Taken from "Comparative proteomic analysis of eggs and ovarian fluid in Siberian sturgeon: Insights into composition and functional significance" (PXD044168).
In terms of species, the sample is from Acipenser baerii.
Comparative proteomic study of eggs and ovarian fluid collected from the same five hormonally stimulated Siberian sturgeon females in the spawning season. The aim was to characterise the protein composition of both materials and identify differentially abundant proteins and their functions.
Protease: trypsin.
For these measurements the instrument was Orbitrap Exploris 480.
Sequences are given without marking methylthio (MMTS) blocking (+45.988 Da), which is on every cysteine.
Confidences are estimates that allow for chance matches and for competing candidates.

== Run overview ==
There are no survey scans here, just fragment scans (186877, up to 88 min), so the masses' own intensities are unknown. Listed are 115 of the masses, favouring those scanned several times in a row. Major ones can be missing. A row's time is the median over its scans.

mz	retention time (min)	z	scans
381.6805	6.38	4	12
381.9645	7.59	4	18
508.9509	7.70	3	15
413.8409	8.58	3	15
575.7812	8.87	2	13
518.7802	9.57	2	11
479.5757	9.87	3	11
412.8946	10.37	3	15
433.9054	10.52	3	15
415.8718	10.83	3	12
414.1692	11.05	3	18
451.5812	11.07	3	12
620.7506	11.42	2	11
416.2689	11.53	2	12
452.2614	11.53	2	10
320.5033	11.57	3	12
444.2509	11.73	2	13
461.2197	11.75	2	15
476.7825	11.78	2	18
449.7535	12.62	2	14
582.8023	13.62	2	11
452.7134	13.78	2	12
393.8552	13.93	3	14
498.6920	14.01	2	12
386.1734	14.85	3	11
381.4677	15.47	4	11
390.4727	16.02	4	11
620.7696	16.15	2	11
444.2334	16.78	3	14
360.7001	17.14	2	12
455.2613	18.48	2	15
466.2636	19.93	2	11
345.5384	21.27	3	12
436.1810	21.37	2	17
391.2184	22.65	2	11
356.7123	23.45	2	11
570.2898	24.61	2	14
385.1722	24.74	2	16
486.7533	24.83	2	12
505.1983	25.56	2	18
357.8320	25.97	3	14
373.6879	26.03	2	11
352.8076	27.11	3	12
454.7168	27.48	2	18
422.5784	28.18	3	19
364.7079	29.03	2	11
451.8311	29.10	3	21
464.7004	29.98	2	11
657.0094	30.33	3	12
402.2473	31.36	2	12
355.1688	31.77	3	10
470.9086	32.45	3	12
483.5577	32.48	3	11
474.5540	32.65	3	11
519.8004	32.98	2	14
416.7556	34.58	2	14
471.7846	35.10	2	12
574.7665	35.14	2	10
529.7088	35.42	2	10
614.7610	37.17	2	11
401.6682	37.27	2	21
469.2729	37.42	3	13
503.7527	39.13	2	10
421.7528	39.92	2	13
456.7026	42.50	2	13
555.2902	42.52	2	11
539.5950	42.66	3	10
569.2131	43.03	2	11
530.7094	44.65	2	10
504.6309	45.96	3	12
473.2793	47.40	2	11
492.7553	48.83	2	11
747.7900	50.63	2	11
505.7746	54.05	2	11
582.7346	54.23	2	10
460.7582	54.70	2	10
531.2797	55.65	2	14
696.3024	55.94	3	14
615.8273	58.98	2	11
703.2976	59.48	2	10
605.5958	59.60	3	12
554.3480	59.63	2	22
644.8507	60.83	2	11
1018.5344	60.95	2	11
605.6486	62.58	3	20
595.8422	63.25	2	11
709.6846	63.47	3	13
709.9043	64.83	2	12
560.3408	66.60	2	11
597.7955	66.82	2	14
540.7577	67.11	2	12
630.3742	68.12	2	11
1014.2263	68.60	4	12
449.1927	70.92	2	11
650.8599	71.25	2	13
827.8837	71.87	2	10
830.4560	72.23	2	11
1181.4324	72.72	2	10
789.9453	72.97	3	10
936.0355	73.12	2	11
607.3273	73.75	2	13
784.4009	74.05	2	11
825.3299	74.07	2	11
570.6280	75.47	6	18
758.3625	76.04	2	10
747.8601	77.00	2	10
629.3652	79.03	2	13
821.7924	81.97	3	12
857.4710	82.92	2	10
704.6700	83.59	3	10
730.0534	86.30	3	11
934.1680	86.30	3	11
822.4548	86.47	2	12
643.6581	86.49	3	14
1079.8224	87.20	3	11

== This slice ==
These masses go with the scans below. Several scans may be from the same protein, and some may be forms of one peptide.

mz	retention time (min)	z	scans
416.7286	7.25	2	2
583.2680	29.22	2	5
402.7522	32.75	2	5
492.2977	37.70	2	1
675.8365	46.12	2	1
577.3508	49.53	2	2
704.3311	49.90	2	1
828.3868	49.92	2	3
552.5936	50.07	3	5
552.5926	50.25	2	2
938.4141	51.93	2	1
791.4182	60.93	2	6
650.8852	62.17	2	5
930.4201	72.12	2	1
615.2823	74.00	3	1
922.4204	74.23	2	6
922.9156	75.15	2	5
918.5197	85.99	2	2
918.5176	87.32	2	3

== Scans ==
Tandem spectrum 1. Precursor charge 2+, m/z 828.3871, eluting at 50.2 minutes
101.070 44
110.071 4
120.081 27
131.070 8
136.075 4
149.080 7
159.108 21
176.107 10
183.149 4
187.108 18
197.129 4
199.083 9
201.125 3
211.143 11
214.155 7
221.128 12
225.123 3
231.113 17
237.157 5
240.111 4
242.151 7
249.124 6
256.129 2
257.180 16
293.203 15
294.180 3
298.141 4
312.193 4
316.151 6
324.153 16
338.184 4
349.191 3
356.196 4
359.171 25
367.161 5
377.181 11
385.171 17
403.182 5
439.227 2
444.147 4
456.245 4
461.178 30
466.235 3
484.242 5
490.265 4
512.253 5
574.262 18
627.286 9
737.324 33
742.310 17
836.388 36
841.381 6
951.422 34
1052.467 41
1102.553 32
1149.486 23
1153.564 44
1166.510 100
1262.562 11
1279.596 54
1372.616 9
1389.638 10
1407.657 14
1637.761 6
Peak annotations: 461.178 (y3) | 574.262 (y4) | 737.324 (y5) | 836.388 (y6) | 951.422 (y7) | 1052.467 (y8) | 1166.510 (y9) | 1279.596 (y10) | 1407.657 (y11) | 249.124 (b2) | 377.181 (b3) | 490.265 (b4) | 444.147 (y3-NH3) | 1149.486 (y9-NH3) | 1262.562 (y10-NH3) | 1389.638 (y11-H2O) | 231.113 (b2-H2O) | 359.171 (b3-H2O) | 221.128 (a2) | 349.191 (a3) | 214.155 (int. QL-CO) | 242.151 (int. QL) | 298.141 (int. TDV-H2O) | 316.151 (int. TDV) | 356.196 (int. QLN) | 101.070 (immonium Q) | 110.071 (immonium H) | 120.081 (immonium F) | 136.075 (immonium Y)
First choice: FTQLNTDVYIHCR
Reliability: 99%
Source protein: Zona pellucida sperm-binding protein 3-like (ZP3, A0AAD8CXQ4, Acipenser oxyrinchus)

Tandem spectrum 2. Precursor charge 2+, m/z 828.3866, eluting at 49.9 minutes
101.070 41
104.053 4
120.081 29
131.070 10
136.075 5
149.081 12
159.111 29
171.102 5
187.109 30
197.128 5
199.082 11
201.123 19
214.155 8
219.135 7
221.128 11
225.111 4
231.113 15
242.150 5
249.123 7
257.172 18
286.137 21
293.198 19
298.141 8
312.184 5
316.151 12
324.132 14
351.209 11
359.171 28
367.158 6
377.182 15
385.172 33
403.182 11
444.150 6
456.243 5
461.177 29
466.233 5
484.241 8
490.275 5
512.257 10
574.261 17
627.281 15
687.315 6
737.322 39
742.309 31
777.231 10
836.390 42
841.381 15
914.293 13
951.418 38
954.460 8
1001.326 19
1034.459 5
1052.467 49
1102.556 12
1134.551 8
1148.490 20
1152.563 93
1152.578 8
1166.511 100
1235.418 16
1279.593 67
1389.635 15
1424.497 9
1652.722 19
The same precursor as scan 1 and at about the same time. The peaks in common include scan 1's y3, y4, y5, y6, y7, y8, y9 and y10.
Peak annotations: 461.177 (y3) | 574.261 (y4) | 737.322 (y5) | 836.390 (y6) | 951.418 (y7) | 1052.467 (y8) | 1166.511 (y9) | 1279.593 (y10) | 249.123 (b2) | 377.182 (b3) | 444.150 (y3-NH3) | 1034.459 (y8-H2O) | 1148.490 (y9-H2O) | 1389.635 (y11-H2O) | 231.113 (b2-H2O) | 359.171 (b3-H2O) | 221.128 (a2) | 214.155 (int. QL-CO) | 242.150 (int. QL) | 298.141 (int. TDV-H2O) | 316.151 (int. TDV) | 101.070 (immonium Q) | 120.081 (immonium F) | 136.075 (immonium Y)
First choice: FTQLNTDVYIHCR
Reliability: 99%
Source protein: Zona pellucida sperm-binding protein 3-like (ZP3, A0AAD8CXQ4, Acipenser oxyrinchus)

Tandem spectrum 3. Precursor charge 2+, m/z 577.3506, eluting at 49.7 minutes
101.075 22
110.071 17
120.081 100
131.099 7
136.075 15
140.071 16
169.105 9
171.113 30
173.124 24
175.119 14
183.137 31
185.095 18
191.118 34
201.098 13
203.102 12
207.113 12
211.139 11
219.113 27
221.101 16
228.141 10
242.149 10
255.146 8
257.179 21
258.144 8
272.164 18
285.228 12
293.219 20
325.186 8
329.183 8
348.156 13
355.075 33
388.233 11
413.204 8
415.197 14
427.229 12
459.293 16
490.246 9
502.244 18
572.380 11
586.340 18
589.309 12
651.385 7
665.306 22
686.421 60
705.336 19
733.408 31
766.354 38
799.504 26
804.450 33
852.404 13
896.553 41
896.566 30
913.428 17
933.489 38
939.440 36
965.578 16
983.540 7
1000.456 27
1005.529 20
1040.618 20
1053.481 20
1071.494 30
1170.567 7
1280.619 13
Peak annotations: 459.293 (y5) | 572.380 (y6) | 686.421 (y7) | 799.504 (y8) | 896.553 (y9) | 1040.618 (y11) | 171.113 (b2) | 258.144 (b3) | 965.578 (y10-H2O)
First choice: LGSPINIAAAVK
Reliability: 99%
Source protein: Zona pellucida sperm-binding protein 3-like (ZP3, A0AAD8CXQ4, Acipenser oxyrinchus)

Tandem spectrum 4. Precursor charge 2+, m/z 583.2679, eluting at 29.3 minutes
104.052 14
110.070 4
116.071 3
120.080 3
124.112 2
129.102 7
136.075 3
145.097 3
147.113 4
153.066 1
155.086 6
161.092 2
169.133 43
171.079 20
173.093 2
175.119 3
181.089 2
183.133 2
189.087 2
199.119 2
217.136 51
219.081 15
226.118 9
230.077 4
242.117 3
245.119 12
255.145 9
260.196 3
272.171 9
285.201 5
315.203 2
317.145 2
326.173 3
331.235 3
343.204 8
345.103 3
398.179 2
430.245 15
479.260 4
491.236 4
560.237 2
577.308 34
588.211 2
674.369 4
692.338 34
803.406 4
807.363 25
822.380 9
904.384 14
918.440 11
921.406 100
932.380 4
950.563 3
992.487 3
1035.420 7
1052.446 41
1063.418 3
Peak annotations: 175.119 (y1) | 272.171 (y2) | 430.245 (y4) | 577.308 (y5) | 692.338 (y6) | 807.363 (y7) | 921.406 (y8) | 1052.446 (y9) | 255.145 (y2-NH3) | 904.384 (y8-NH3) | 1035.420 (y9-NH3) | 217.136 (a2) | 230.077 (int. ND) | 345.103 (int. NDD) | 104.052 (immonium M) | 120.080 (immonium F)
First choice: IMNDDFSAPR
Reliability: 99%
Source protein: Zona pellucida sperm-binding protein 3-like (ZP3, A0AAD8CXQ4, Acipenser oxyrinchus)

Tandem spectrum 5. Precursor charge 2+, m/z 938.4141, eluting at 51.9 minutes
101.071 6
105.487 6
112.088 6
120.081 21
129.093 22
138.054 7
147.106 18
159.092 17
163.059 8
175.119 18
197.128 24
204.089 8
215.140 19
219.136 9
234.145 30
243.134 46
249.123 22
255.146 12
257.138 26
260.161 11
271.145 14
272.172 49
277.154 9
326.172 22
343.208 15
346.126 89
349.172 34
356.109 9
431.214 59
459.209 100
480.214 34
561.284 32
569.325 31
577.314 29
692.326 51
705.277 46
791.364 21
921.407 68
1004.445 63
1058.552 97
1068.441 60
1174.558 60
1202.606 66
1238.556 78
Against scan 4, this peptide measures about 710.29 Da heavier. Shared peaks include scan 4's y1, y2, y5 and y8.
Peak annotations: 175.119 (y1) | 272.172 (y2) | 343.208 (y3) | 577.314 (y5) | 921.407 (y8) | 1068.441 (y9) | 1238.556 (y11) | 243.134 (b2) | 255.146 (y2-NH3) | 1004.445 (y9-CH4SO) | 215.140 (a2) | 112.088 (immonium R-NH3) | 120.081 (immonium F)
First choice: LEFTM[Oxidation]GIM[Oxidation]NDDFSAPR
Reliability: 99%
Source protein: Zona pellucida sperm-binding protein 3-like (ZP3, A0AAD8CXQ4, Acipenser oxyrinchus)
Probable second peptide in the scan: EEDSTLGSPAVVMPTMGR (2+, m/z 938.94): 561.284 (y5) | 692.326 (y6) | 1058.552 (y10) | 1202.606 (y12)

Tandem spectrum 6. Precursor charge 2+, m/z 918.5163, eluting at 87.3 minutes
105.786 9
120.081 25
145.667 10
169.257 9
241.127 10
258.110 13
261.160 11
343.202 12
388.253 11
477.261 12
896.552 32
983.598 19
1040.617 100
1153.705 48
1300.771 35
Peak annotations: 388.253 (y4) | 896.552 (y9) | 983.598 (y10) | 1040.617 (y11) | 1153.705 (y12) | 1300.771 (y13) | 258.110 (b3-H2O) | 261.160 (int. LF) | 120.081 (immonium F)
First choice: TSSLFFLGSPINIAAAVK
Reliability: 90%
Source protein: Zona pellucida sperm-binding protein 3-like (ZP3, A0AAD8CXQ4, Acipenser oxyrinchus)

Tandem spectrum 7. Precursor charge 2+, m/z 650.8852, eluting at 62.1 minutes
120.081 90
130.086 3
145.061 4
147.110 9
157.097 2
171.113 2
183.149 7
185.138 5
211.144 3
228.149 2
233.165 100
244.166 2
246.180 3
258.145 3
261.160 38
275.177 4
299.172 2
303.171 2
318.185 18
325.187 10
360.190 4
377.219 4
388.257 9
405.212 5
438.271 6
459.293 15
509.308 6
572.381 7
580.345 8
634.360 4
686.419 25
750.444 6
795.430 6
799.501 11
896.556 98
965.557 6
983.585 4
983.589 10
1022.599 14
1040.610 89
Compared with scan 3, this peptide measures about 147.07 Da heavier. Shared peaks include scan 3's y5, y6, y7, y8, y9 and y11. Shifted by that mass: that scan's b2 to 318.185 (b3 here), b3 to 405.212 (b4 here).
Peak annotations: 147.110 (y1) | 246.180 (y2) | 388.257 (y4) | 459.293 (y5) | 572.381 (y6) | 686.419 (y7) | 799.501 (y8) | 896.556 (y9) | 983.589 (y10) | 1040.610 (y11) | 261.160 (b2) | 318.185 (b3) | 405.212 (b4) | 130.086 (y1-NH3) | 1022.599 (y11-H2O) | 233.165 (a2) | 377.219 (a4) | 145.061 (int. GS) | 171.113 (int. LG) | 183.149 (int. PI-CO) | 211.144 (int. PI) | 258.145 (int. LGS) | 299.172 (int. NIA) | 325.187 (int. PIN) | 438.271 (int. PINI) | 509.308 (int. PINIA) | 580.345 (int. PINIAA) | 120.081 (immonium F)
First choice: FLGSPINIAAAVK
Reliability: 99%
Source protein: Zona pellucida sperm-binding protein 3-like (ZP3, A0AAD8CXQ4, Acipenser oxyrinchus)

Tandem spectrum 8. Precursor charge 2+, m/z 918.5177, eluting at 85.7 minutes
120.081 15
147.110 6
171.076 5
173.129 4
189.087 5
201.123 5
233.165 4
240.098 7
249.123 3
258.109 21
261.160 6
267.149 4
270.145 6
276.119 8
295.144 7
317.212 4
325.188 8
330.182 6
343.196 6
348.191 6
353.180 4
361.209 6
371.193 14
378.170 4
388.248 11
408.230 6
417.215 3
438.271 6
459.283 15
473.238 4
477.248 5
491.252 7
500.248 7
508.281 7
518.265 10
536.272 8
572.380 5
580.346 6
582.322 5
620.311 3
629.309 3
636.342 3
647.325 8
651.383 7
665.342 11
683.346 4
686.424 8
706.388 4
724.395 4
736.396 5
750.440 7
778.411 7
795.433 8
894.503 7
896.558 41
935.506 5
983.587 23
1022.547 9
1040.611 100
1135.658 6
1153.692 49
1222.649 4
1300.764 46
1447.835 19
Same precursor as scan 6, but 2 min earlier. The peaks in common include that scan's y9, y10, y11, y12 and y13.
Peak annotations: 572.380 (y6) | 686.424 (y7) | 896.558 (y9) | 983.587 (y10) | 1040.611 (y11) | 1153.692 (y12) | 1300.764 (y13) | 1447.835 (y14) | 189.087 (b2) | 276.119 (b3) | 536.272 (b5) | 683.346 (b6) | 171.076 (b2-H2O) | 258.109 (b3-H2O) | 371.193 (b4-H2O) | 518.265 (b5-H2O) | 778.411 (b7-H2O) | 508.281 (a5) | 173.129 (int. SL-CO) | 201.123 (int. SL) | 233.165 (int. LF-CO) | 261.160 (int. LF) | 267.149 (int. FF-CO) | 295.144 (int. FF) | 325.188 (int. PIN) | 330.182 (int. SLF-H2O) | 348.191 (int. SLF) | 408.230 (int. LFF) | 438.271 (int. PINI) | 580.346 (int. PINIAA) | 120.081 (immonium F)
First choice: TSSLFFLGSPINIAAAVK
Reliability: 99%
Source protein: Zona pellucida sperm-binding protein 3-like (ZP3, A0AAD8CXQ4, Acipenser oxyrinchus)

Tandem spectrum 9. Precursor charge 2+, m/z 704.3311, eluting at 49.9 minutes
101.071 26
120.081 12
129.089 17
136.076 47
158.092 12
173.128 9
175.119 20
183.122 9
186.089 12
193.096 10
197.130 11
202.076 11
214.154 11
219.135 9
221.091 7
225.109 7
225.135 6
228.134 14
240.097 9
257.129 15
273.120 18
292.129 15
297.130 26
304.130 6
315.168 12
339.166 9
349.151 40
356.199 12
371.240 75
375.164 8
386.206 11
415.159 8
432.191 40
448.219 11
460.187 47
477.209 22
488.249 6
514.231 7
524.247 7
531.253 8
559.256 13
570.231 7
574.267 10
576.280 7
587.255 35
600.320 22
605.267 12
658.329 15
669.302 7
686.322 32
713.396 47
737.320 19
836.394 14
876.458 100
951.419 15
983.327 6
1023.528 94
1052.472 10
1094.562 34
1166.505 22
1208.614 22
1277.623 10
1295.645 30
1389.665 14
Relative to scan 2, this peptide measures about 248.11 Da lighter. Shared peaks include that scan's y4, y5, y6, y7, y8 and y9.
Peak annotations: 175.119 (y1) | 574.267 (y4) | 737.320 (y5) | 836.394 (y6) | 951.419 (y7) | 1052.472 (y8) | 1166.505 (y9) | 356.199 (b3) | 158.092 (y1-NH3) | 339.166 (b3-NH3) | 101.071 (a1) | 214.154 (a2) | 136.076 (immonium Y)
First choice: QLNTDVYIHCR
Reliability: 95%
Source protein: Zona pellucida sperm-binding protein 3-like (ZP3, A0AAD8CXQ4, Acipenser oxyrinchus)

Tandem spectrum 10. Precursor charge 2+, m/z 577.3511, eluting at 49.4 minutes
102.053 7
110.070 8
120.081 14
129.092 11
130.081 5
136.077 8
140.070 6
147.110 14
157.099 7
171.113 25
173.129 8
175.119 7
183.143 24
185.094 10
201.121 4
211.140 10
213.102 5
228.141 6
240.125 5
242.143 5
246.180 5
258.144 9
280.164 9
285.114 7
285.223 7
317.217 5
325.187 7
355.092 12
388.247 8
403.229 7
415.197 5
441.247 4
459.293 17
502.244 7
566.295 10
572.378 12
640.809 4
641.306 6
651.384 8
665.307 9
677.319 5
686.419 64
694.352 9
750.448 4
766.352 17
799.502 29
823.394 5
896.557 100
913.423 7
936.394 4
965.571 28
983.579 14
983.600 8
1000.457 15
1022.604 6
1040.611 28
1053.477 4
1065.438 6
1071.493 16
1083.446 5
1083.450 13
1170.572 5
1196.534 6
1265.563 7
Same precursor as scan 3 and at about the same time. Recurring here: scan 3's b2, b3, y5, y6, y7, y8, y9 and y11.
Peak annotations: 246.180 (y2) | 317.217 (y3) | 459.293 (y5) | 572.378 (y6) | 686.419 (y7) | 799.502 (y8) | 896.557 (y9) | 983.579 (y10) | 1040.611 (y11) | 171.113 (b2) | 258.144 (b3) | 965.571 (y10-H2O) | 1022.604 (y11-H2O) | 325.187 (int. PIN)
First choice: LGSPINIAAAVK
Reliability: 99%
Source protein: Zona pellucida sperm-binding protein 3-like (ZP3, A0AAD8CXQ4, Acipenser oxyrinchus)

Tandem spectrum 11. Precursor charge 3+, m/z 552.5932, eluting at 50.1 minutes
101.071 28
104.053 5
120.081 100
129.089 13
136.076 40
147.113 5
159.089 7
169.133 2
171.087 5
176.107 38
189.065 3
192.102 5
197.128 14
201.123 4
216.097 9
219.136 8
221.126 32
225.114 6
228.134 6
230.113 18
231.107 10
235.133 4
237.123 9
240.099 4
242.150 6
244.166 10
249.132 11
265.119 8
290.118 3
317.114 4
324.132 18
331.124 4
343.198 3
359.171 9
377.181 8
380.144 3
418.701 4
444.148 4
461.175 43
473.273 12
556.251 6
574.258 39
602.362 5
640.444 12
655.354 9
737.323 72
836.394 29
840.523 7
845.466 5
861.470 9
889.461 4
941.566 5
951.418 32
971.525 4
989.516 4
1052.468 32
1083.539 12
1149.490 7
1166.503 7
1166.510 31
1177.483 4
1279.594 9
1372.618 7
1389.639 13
The same neutral mass as scan 2, in a different charge state and at about the same time. Recurring here: that scan's y3, y4, y5, y6, y7, y8, y9 and y10.
Peak annotations: 461.175 (y3) | 574.258 (y4) | 737.323 (y5) | 836.394 (y6) | 418.701 (y6²⁺) | 951.418 (y7) | 1052.468 (y8) | 1166.510 (y9) | 1279.594 (y10) | 377.181 (b3) | 444.148 (y3-NH3) | 556.251 (y4-H2O) | 1149.490 (y9-NH3) | 1389.639 (y11-H2O) | 359.171 (b3-H2O) | 221.126 (a2) | 216.097 (int. NT) | 228.134 (int. LN) | 230.113 (int. TQ) | 242.150 (int. QL) | 331.124 (int. NTD) | 343.198 (int. TQL) | 101.071 (immonium Q) | 120.081 (immonium F) | 136.076 (immonium Y)
First choice: FTQLNTDVYIHCR
Reliability: 99%
Source protein: Zona pellucida sperm-binding protein 3-like (ZP3, A0AAD8CXQ4, Acipenser oxyrinchus)
Probable second peptide in the scan: YTDLLVGVPK (2+, m/z 552.82): 147.113 (y1) | 244.166 (y2) | 265.119 (b2) | 380.144 (b3) | 840.523 (y8) | 861.470 (b8) | 941.566 (y9)

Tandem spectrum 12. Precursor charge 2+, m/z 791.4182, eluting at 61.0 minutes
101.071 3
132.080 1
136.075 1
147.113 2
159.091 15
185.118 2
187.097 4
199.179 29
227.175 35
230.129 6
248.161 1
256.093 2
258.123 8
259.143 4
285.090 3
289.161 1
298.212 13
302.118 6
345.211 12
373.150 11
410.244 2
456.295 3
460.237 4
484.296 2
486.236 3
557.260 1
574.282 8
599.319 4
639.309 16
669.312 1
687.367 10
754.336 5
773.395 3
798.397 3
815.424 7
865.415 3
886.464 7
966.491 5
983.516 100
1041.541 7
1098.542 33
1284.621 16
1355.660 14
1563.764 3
Peak annotations: 147.113 (y1) | 248.161 (y2) | 345.211 (y3) | 460.237 (y4) | 574.282 (y5) | 687.367 (y6) | 815.424 (y7) | 886.464 (y8) | 983.516 (y9) | 1098.542 (y10) | 1284.621 (y11) | 1355.660 (y12) | 227.175 (b2) | 298.212 (b3) | 484.296 (b4) | 599.319 (b5) | 557.260 (y5-NH3) | 798.397 (y7-NH3) | 966.491 (y9-NH3) | 199.179 (a2) | 456.295 (a4) | 230.129 (int. AW-CO) | 258.123 (int. AW) | 373.150 (int. AWD) | 486.236 (int. LAWD) | 639.309 (int. PAQLND) | 101.071 (immonium Q) | 159.091 (immonium W)
First choice: LLAWDPAQLNDPTK
Reliability: 99%
Source protein: Zona pellucida sperm-binding protein 3-like (ZP3, A0AAD8CXQ4, Acipenser oxyrinchus)

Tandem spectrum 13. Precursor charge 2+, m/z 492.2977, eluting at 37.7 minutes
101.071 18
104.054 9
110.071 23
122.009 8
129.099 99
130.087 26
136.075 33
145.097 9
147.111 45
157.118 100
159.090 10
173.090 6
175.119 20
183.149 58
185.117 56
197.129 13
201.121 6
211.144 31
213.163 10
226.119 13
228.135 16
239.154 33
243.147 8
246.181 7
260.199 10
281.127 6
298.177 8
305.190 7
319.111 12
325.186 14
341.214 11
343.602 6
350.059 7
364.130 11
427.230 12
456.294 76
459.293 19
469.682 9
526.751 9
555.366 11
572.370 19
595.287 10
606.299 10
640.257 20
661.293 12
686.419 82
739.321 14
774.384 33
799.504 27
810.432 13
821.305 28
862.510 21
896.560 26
Compared with scan 3, the neutral mass is about 170.11 Da lighter. Recurring here: that scan's y5, y6, y7, y8 and y9.
Peak annotations: 147.111 (y1) | 246.181 (y2) | 459.293 (y5) | 572.370 (y6) | 686.419 (y7) | 799.504 (y8) | 896.560 (y9) | 298.177 (b3) | 130.087 (y1-NH3) | 325.186 (int. PIN)
First choice: SPINIAAAVK
Reliability: 99%
Source protein: Zona pellucida sperm-binding protein 3-like (ZP3, A0AAD8CXQ4, Acipenser oxyrinchus)

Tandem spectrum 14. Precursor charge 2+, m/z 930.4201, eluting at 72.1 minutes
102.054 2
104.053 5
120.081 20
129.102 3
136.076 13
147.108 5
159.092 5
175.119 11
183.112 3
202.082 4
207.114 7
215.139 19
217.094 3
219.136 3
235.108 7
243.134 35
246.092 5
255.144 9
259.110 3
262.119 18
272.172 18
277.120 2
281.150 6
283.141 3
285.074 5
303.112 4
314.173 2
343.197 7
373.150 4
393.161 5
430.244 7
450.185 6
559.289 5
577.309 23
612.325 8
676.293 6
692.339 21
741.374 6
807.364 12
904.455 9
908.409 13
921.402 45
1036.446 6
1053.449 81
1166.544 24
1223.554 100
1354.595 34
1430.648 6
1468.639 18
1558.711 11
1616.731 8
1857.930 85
Compared with scan 5, this peptide measures about 15.99 Da lighter. Recurring here: that scan's b2, y1, y2, y5 and y8.
Peak annotations: 175.119 (y1) | 272.172 (y2) | 430.244 (y4) | 577.309 (y5) | 692.339 (y6) | 807.364 (y7) | 921.402 (y8) | 243.134 (b2) | 255.144 (y2-NH3) | 676.293 (y12-H2O²⁺) | 1036.446 (b9-NH3) | 215.139 (a2) | 102.054 (immonium E) | 104.053 (immonium M) | 120.081 (immonium F)
First choice: LEFTM[Oxidation]GIMNDDFSAPR
Reliability: 90%
Competing matches: LEFTMGIM[Oxidation]NDDFSAPR, probability 10%
The site of the modification is ambiguous.
Source protein: Zona pellucida sperm-binding protein 3-like (ZP3, A0AAD8CXQ4, Acipenser oxyrinchus)

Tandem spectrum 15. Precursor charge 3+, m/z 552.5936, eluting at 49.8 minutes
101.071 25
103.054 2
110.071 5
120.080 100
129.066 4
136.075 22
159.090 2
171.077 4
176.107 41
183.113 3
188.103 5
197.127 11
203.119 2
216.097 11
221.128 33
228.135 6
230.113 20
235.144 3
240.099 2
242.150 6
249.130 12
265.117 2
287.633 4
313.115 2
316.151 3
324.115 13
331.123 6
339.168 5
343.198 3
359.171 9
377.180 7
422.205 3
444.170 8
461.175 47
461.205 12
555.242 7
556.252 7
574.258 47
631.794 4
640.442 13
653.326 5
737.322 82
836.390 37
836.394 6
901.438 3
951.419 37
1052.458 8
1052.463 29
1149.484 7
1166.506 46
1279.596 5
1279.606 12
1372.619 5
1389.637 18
The same neutral mass as scan 2, at another charge and at about the same time. The peaks in common include scan 2's y3, y4, y5, y6, y7, y8, y9 and y10.
Peak annotations: 324.115 (y2) | 461.175 (y3) | 574.258 (y4) | 287.633 (y4²⁺) | 737.322 (y5) | 836.390 (y6) | 951.419 (y7) | 1052.463 (y8) | 1166.506 (y9) | 1279.596 (y10) | 377.180 (b3) | 556.252 (y4-H2O) | 1149.484 (y9-NH3) | 1389.637 (y11-H2O) | 359.171 (b3-H2O) | 901.438 (b8-H2O) | 221.128 (a2) | 188.103 (int. NT-CO) | 216.097 (int. NT) | 228.135 (int. LN) | 230.113 (int. TQ) | 242.150 (int. QL) | 313.115 (int. NTD-H2O) | 316.151 (int. TDV) | 331.123 (int. NTD) | 343.198 (int. TQL) | 101.071 (immonium Q) | 110.071 (immonium H) | 120.080 (immonium F) | 136.075 (immonium Y)
First choice: FTQLNTDVYIHCR
Reliability: 99%
Source protein: Zona pellucida sperm-binding protein 3-like (ZP3, A0AAD8CXQ4, Acipenser oxyrinchus)

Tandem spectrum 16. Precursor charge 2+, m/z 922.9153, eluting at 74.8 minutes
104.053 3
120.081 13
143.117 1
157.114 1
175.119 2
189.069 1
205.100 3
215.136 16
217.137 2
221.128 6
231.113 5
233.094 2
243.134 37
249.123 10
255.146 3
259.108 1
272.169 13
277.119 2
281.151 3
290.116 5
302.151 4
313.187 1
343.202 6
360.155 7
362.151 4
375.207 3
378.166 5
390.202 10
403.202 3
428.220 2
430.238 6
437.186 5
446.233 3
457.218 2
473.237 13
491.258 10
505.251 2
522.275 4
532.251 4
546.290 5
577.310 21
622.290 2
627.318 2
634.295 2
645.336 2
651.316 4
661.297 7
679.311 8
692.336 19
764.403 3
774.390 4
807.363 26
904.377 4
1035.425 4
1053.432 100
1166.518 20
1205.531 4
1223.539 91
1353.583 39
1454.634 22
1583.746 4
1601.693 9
Relative to scan 14, this peptide measures about 15.01 Da lighter. Recurring here: that scan's b2, y1, y2, y4, y5, y6 and y7.
Peak annotations: 175.119 (y1) | 272.169 (y2) | 430.238 (y4) | 577.310 (y5) | 692.336 (y6) | 807.363 (y7) | 1053.432 (y9) | 1166.518 (y10) | 1223.539 (y11) | 243.134 (b2) | 390.202 (b3) | 622.290 (b5) | 679.311 (b6) | 255.146 (y2-NH3) | 904.377 (y8-H2O) | 1035.425 (y9-H2O) | 1205.531 (y11-H2O) | 473.237 (b4-H2O) | 661.297 (b6-H2O) | 774.390 (b7-H2O) | 215.136 (a2) | 651.316 (a6) | 189.069 (int. MG) | 205.100 (int. TM-CO) | 221.128 (int. FT-CO) | 231.113 (int. FT-H2O) | 233.094 (int. TM) | 249.123 (int. FT) | 259.108 (int. EF-H2O) | 277.119 (int. EF) | 290.116 (int. TMG) | 302.151 (int. MGI) | 360.155 (int. EFT-H2O) | 378.166 (int. EFT) | 403.202 (int. TMGI) | 437.186 (int. FTMG) | 104.053 (immonium M) | 120.081 (immonium F)
First choice: LEFTMGIMN[Deamidated]DDFSAPR
Reliability: 98%
Source protein: Zona pellucida sperm-binding protein 3-like (ZP3, A0AAD8CXQ4, Acipenser oxyrinchus)

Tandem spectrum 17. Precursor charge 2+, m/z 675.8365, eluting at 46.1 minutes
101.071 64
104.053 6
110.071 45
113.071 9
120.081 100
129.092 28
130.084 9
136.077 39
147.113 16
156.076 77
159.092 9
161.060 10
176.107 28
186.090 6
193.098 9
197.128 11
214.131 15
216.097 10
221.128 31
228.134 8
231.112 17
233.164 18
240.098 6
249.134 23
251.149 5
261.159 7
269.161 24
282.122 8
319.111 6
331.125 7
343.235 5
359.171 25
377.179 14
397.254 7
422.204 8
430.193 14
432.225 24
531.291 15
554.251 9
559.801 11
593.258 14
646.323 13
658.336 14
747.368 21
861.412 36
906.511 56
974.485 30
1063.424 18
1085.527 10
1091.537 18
Against scan 11, this peptide measures about 305.10 Da lighter. Shared peaks include scan 11's b3. Moved by the same mass: that scan's y3 to 156.076 (y1 here), y4 to 269.161 (y2 here), y5 to 432.225 (y3 here), y6 to 531.291 (y4 here), y7 to 646.323 (y5 here).
Peak annotations: 156.076 (y1) | 269.161 (y2) | 432.225 (y3) | 531.291 (y4) | 646.323 (y5) | 747.368 (y6) | 861.412 (y7) | 974.485 (y8) | 377.179 (b3) | 251.149 (y2-H2O) | 422.204 (y7-H2O²⁺) | 1085.527 (y9-NH3) | 231.112 (b2-H2O) | 359.171 (b3-H2O) | 221.128 (a2) | 216.097 (int. NT) | 228.134 (int. LN) | 331.125 (int. NTD) | 430.193 (int. NTDV) | 101.071 (immonium Q) | 110.071 (immonium H) | 120.081 (immonium F) | 136.077 (immonium Y)
First choice: FTQLNTDVYIH
Reliability: 99%
Source protein: Zona pellucida sperm-binding protein 3-like (ZP3, A0AAD8CXQ4, Acipenser oxyrinchus)

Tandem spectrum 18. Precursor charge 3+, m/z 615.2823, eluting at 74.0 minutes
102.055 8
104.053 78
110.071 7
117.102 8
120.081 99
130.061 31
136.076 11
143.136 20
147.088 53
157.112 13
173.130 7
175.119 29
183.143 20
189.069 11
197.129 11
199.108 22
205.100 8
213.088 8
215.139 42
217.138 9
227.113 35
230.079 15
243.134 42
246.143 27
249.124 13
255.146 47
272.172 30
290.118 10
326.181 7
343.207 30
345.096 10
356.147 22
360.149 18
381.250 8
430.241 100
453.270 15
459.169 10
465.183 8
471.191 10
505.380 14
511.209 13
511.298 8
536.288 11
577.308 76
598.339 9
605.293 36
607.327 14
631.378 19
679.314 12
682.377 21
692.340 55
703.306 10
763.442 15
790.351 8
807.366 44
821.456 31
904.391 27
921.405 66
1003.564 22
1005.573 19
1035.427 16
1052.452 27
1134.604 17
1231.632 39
Compared with scan 16, the neutral mass is about 0.99 Da lighter. The peaks in common include that scan's b2, b6, y1, y2, y4, y5, y6 and y7. Shifted by that mass: that scan's y9 to 1052.452.
Peak annotations: 175.119 (y1) | 272.172 (y2) | 343.207 (y3) | 430.241 (y4) | 577.308 (y5) | 692.340 (y6) | 807.366 (y7) | 921.405 (y8) | 1052.452 (y9) | 243.134 (b2) | 679.314 (b6) | 255.146 (y2-NH3) | 326.181 (y3-NH3) | 904.391 (y8-NH3) | 1035.427 (y9-NH3) | 215.139 (a2) | 189.069 (int. MG) | 230.079 (int. ND) | 249.124 (int. FT) | 290.118 (int. TMG) | 102.055 (immonium E) | 104.053 (immonium M) | 120.081 (immonium F)
First choice: LEFTMGIMNDDFSAPR
Reliability: 99%
Source protein: Zona pellucida sperm-binding protein 3-like (ZP3, A0AAD8CXQ4, Acipenser oxyrinchus)

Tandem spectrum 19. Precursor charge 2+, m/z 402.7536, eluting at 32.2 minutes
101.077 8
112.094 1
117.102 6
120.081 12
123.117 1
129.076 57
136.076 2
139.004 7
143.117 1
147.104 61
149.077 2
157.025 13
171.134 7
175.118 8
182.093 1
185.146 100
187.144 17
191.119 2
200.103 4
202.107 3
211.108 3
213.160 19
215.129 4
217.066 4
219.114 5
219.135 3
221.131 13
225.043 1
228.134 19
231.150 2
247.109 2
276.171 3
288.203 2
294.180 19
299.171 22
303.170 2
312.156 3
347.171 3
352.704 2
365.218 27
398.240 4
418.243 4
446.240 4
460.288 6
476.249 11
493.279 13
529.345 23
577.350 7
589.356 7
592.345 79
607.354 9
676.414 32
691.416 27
Peak annotations: 294.180 (y2) | 365.218 (y3) | 493.279 (y4) | 592.345 (y5) | 691.416 (y6) | 213.160 (b2) | 276.171 (y2-H2O) | 476.249 (y4-NH3) | 299.171 (int. VQA) | 347.171 (int. QAF) | 398.240 (int. VVQA) | 446.240 (int. VQAF) | 120.081 (immonium F)
First choice: LVVQAFK
Reliability: 90%
Source protein: Zona pellucida sperm-binding protein 3-like (ZP3, A0AAD8CXQ4, Acipenser oxyrinchus)

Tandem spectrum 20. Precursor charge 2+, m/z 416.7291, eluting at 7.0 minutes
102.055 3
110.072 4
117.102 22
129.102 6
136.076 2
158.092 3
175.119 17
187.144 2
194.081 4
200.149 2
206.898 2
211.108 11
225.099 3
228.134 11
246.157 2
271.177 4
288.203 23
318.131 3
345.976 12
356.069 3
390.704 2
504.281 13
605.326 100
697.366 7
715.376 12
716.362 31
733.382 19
Peak annotations: 175.119 (y1) | 288.203 (y2) | 504.281 (y4) | 605.326 (y5) | 733.382 (y6) | 228.134 (b2) | 158.092 (y1-NH3) | 271.177 (y2-NH3) | 715.376 (y6-H2O) | 716.362 (y6-NH3) | 211.108 (b2-NH3) | 318.131 (int. TSE) | 102.055 (immonium E)
First choice: VQTSEIR
Reliability: 99%
Source protein: Zona pellucida sperm-binding protein 3-like (ZP3, A0AAD8CXQ4, Acipenser oxyrinchus)

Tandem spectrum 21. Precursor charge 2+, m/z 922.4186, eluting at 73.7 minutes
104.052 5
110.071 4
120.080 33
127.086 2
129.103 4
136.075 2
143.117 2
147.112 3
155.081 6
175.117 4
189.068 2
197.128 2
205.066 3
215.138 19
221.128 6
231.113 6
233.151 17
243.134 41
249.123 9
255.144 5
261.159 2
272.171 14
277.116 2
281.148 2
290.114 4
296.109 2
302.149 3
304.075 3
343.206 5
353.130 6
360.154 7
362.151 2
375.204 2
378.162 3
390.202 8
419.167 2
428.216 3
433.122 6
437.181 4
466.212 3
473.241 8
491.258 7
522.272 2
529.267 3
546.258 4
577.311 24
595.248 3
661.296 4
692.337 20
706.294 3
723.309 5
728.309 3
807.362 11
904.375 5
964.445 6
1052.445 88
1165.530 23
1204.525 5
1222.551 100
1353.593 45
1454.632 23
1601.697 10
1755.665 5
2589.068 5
Same neutral mass as scan 18, at another charge and at about the same time. The peaks in common include scan 18's b2, y1, y2, y3, y5, y6, y7 and y9.
Peak annotations: 175.117 (y1) | 272.171 (y2) | 343.206 (y3) | 577.311 (y5) | 692.337 (y6) | 807.362 (y7) | 1052.445 (y9) | 1165.530 (y10) | 1222.551 (y11) | 1353.593 (y12) | 1454.632 (y13) | 1601.697 (y14) | 243.134 (b2) | 390.202 (b3) | 255.144 (y2-NH3) | 904.375 (y8-NH3) | 473.241 (b4-H2O) | 661.296 (b6-H2O) | 215.138 (a2) | 189.068 (int. MG) | 221.128 (int. FT-CO) | 231.113 (int. FT-H2O) | 249.123 (int. FT) | 277.116 (int. EF) | 290.114 (int. TMG) | 437.181 (int. FTMG) | 104.052 (immonium M) | 120.080 (immonium F)
First choice: LEFTMGIMNDDFSAPR
Reliability: 99%
Source protein: Zona pellucida sperm-binding protein 3-like (ZP3, A0AAD8CXQ4, Acipenser oxyrinchus)

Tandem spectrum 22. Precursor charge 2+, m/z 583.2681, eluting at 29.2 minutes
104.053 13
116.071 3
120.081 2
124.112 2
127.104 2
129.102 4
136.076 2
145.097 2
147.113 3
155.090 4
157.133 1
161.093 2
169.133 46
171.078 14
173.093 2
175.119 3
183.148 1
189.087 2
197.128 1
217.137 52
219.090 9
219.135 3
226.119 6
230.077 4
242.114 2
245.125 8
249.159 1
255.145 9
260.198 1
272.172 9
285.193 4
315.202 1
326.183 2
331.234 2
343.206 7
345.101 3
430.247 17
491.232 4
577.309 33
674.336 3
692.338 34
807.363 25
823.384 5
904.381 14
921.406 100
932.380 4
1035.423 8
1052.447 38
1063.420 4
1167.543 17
The same precursor as scan 4 and at about the same time. Recurring here: scan 4's y1, y2, y5, y6, y7, y8 and y9.
Peak annotations: 175.119 (y1) | 272.172 (y2) | 343.206 (y3) | 577.309 (y5) | 692.338 (y6) | 807.363 (y7) | 921.406 (y8) | 1052.447 (y9) | 255.145 (y2-NH3) | 326.183 (y3-NH3) | 904.381 (y8-NH3) | 1035.423 (y9-NH3) | 217.137 (a2) | 230.077 (int. ND) | 104.053 (immonium M) | 120.081 (immonium F)
First choice: IMNDDFSAPR
Reliability: 99%
Source protein: Zona pellucida sperm-binding protein 3-like (ZP3, A0AAD8CXQ4, Acipenser oxyrinchus)

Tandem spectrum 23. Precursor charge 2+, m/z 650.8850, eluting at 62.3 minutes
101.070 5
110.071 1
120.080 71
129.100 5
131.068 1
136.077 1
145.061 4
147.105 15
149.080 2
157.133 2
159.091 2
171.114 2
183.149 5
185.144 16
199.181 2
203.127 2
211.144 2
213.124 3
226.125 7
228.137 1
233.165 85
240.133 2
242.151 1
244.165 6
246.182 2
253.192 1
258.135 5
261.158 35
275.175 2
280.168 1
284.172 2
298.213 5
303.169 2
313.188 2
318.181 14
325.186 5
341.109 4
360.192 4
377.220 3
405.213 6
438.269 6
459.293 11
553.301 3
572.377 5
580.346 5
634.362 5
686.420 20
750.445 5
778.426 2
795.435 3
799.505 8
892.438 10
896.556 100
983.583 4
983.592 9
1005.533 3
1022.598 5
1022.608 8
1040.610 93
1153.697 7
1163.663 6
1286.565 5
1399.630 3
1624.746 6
The same precursor as scan 7 and at about the same time. The peaks in common include that scan's y2, y5, y6, y7, y8, y9, y10 and y11.
Peak annotations: 246.182 (y2) | 459.293 (y5) | 572.377 (y6) | 686.420 (y7) | 799.505 (y8) | 896.556 (y9) | 983.592 (y10) | 1040.610 (y11) | 1153.697 (y12) | 261.158 (b2) | 318.181 (b3) | 405.213 (b4) | 1022.598 (y11-H2O) | 233.165 (a2) | 377.220 (a4) | 145.061 (int. GS) | 171.114 (int. LG) | 183.149 (int. PI-CO) | 211.144 (int. PI) | 242.151 (int. AAV) | 313.188 (int. AAAV) | 325.186 (int. PIN) | 438.269 (int. PINI) | 580.346 (int. PINIAA) | 120.080 (immonium F)
First choice: FLGSPINIAAAVK
Reliability: 99%
Source protein: Zona pellucida sperm-binding protein 3-like (ZP3, A0AAD8CXQ4, Acipenser oxyrinchus)

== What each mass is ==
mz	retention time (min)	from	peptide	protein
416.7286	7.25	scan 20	VQTSEIR	ZP3
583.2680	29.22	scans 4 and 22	IMNDDFSAPR	ZP3
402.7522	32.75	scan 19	LVVQAFK	ZP3
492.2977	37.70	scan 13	SPINIAAAVK	ZP3
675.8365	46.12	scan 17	FTQLNTDVYIH	ZP3
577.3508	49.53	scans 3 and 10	LGSPINIAAAVK	ZP3
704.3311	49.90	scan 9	QLNTDVYIHCR	ZP3
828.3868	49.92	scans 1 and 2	FTQLNTDVYIHCR	ZP3
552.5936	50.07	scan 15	FTQLNTDVYIHCR	ZP3
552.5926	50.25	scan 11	FTQLNTDVYIHCR	ZP3
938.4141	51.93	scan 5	LEFTM[Oxidation]GIM[Oxidation]NDDFSAPR	ZP3
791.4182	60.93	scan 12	LLAWDPAQLNDPTK	ZP3
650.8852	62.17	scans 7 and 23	FLGSPINIAAAVK	ZP3
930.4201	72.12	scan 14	LEFTM[Oxidation]GIMNDDFSAPR (site uncertain)	ZP3
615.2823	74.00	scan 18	LEFTMGIMNDDFSAPR	ZP3
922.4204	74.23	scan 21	LEFTMGIMNDDFSAPR	ZP3
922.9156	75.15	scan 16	LEFTMGIMN[Deamidated]DDFSAPR	ZP3
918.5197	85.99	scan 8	TSSLFFLGSPINIAAAVK	ZP3
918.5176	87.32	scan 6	TSSLFFLGSPINIAAAVK	ZP3

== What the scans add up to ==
- Scans 1, 2, 3, 4, 5, 6, 7, 8, 9, 10, 11, 12, 13, 14, 15, 16, 17, 18, 19, 20, 21, 22 and 23: 12 peptides of Zona pellucida sperm-binding protein 3-like (ZP3, A0AAD8CXQ4, Acipenser oxyrinchus). These scans cover residues 142-175 and 227-267 of its 278 residues.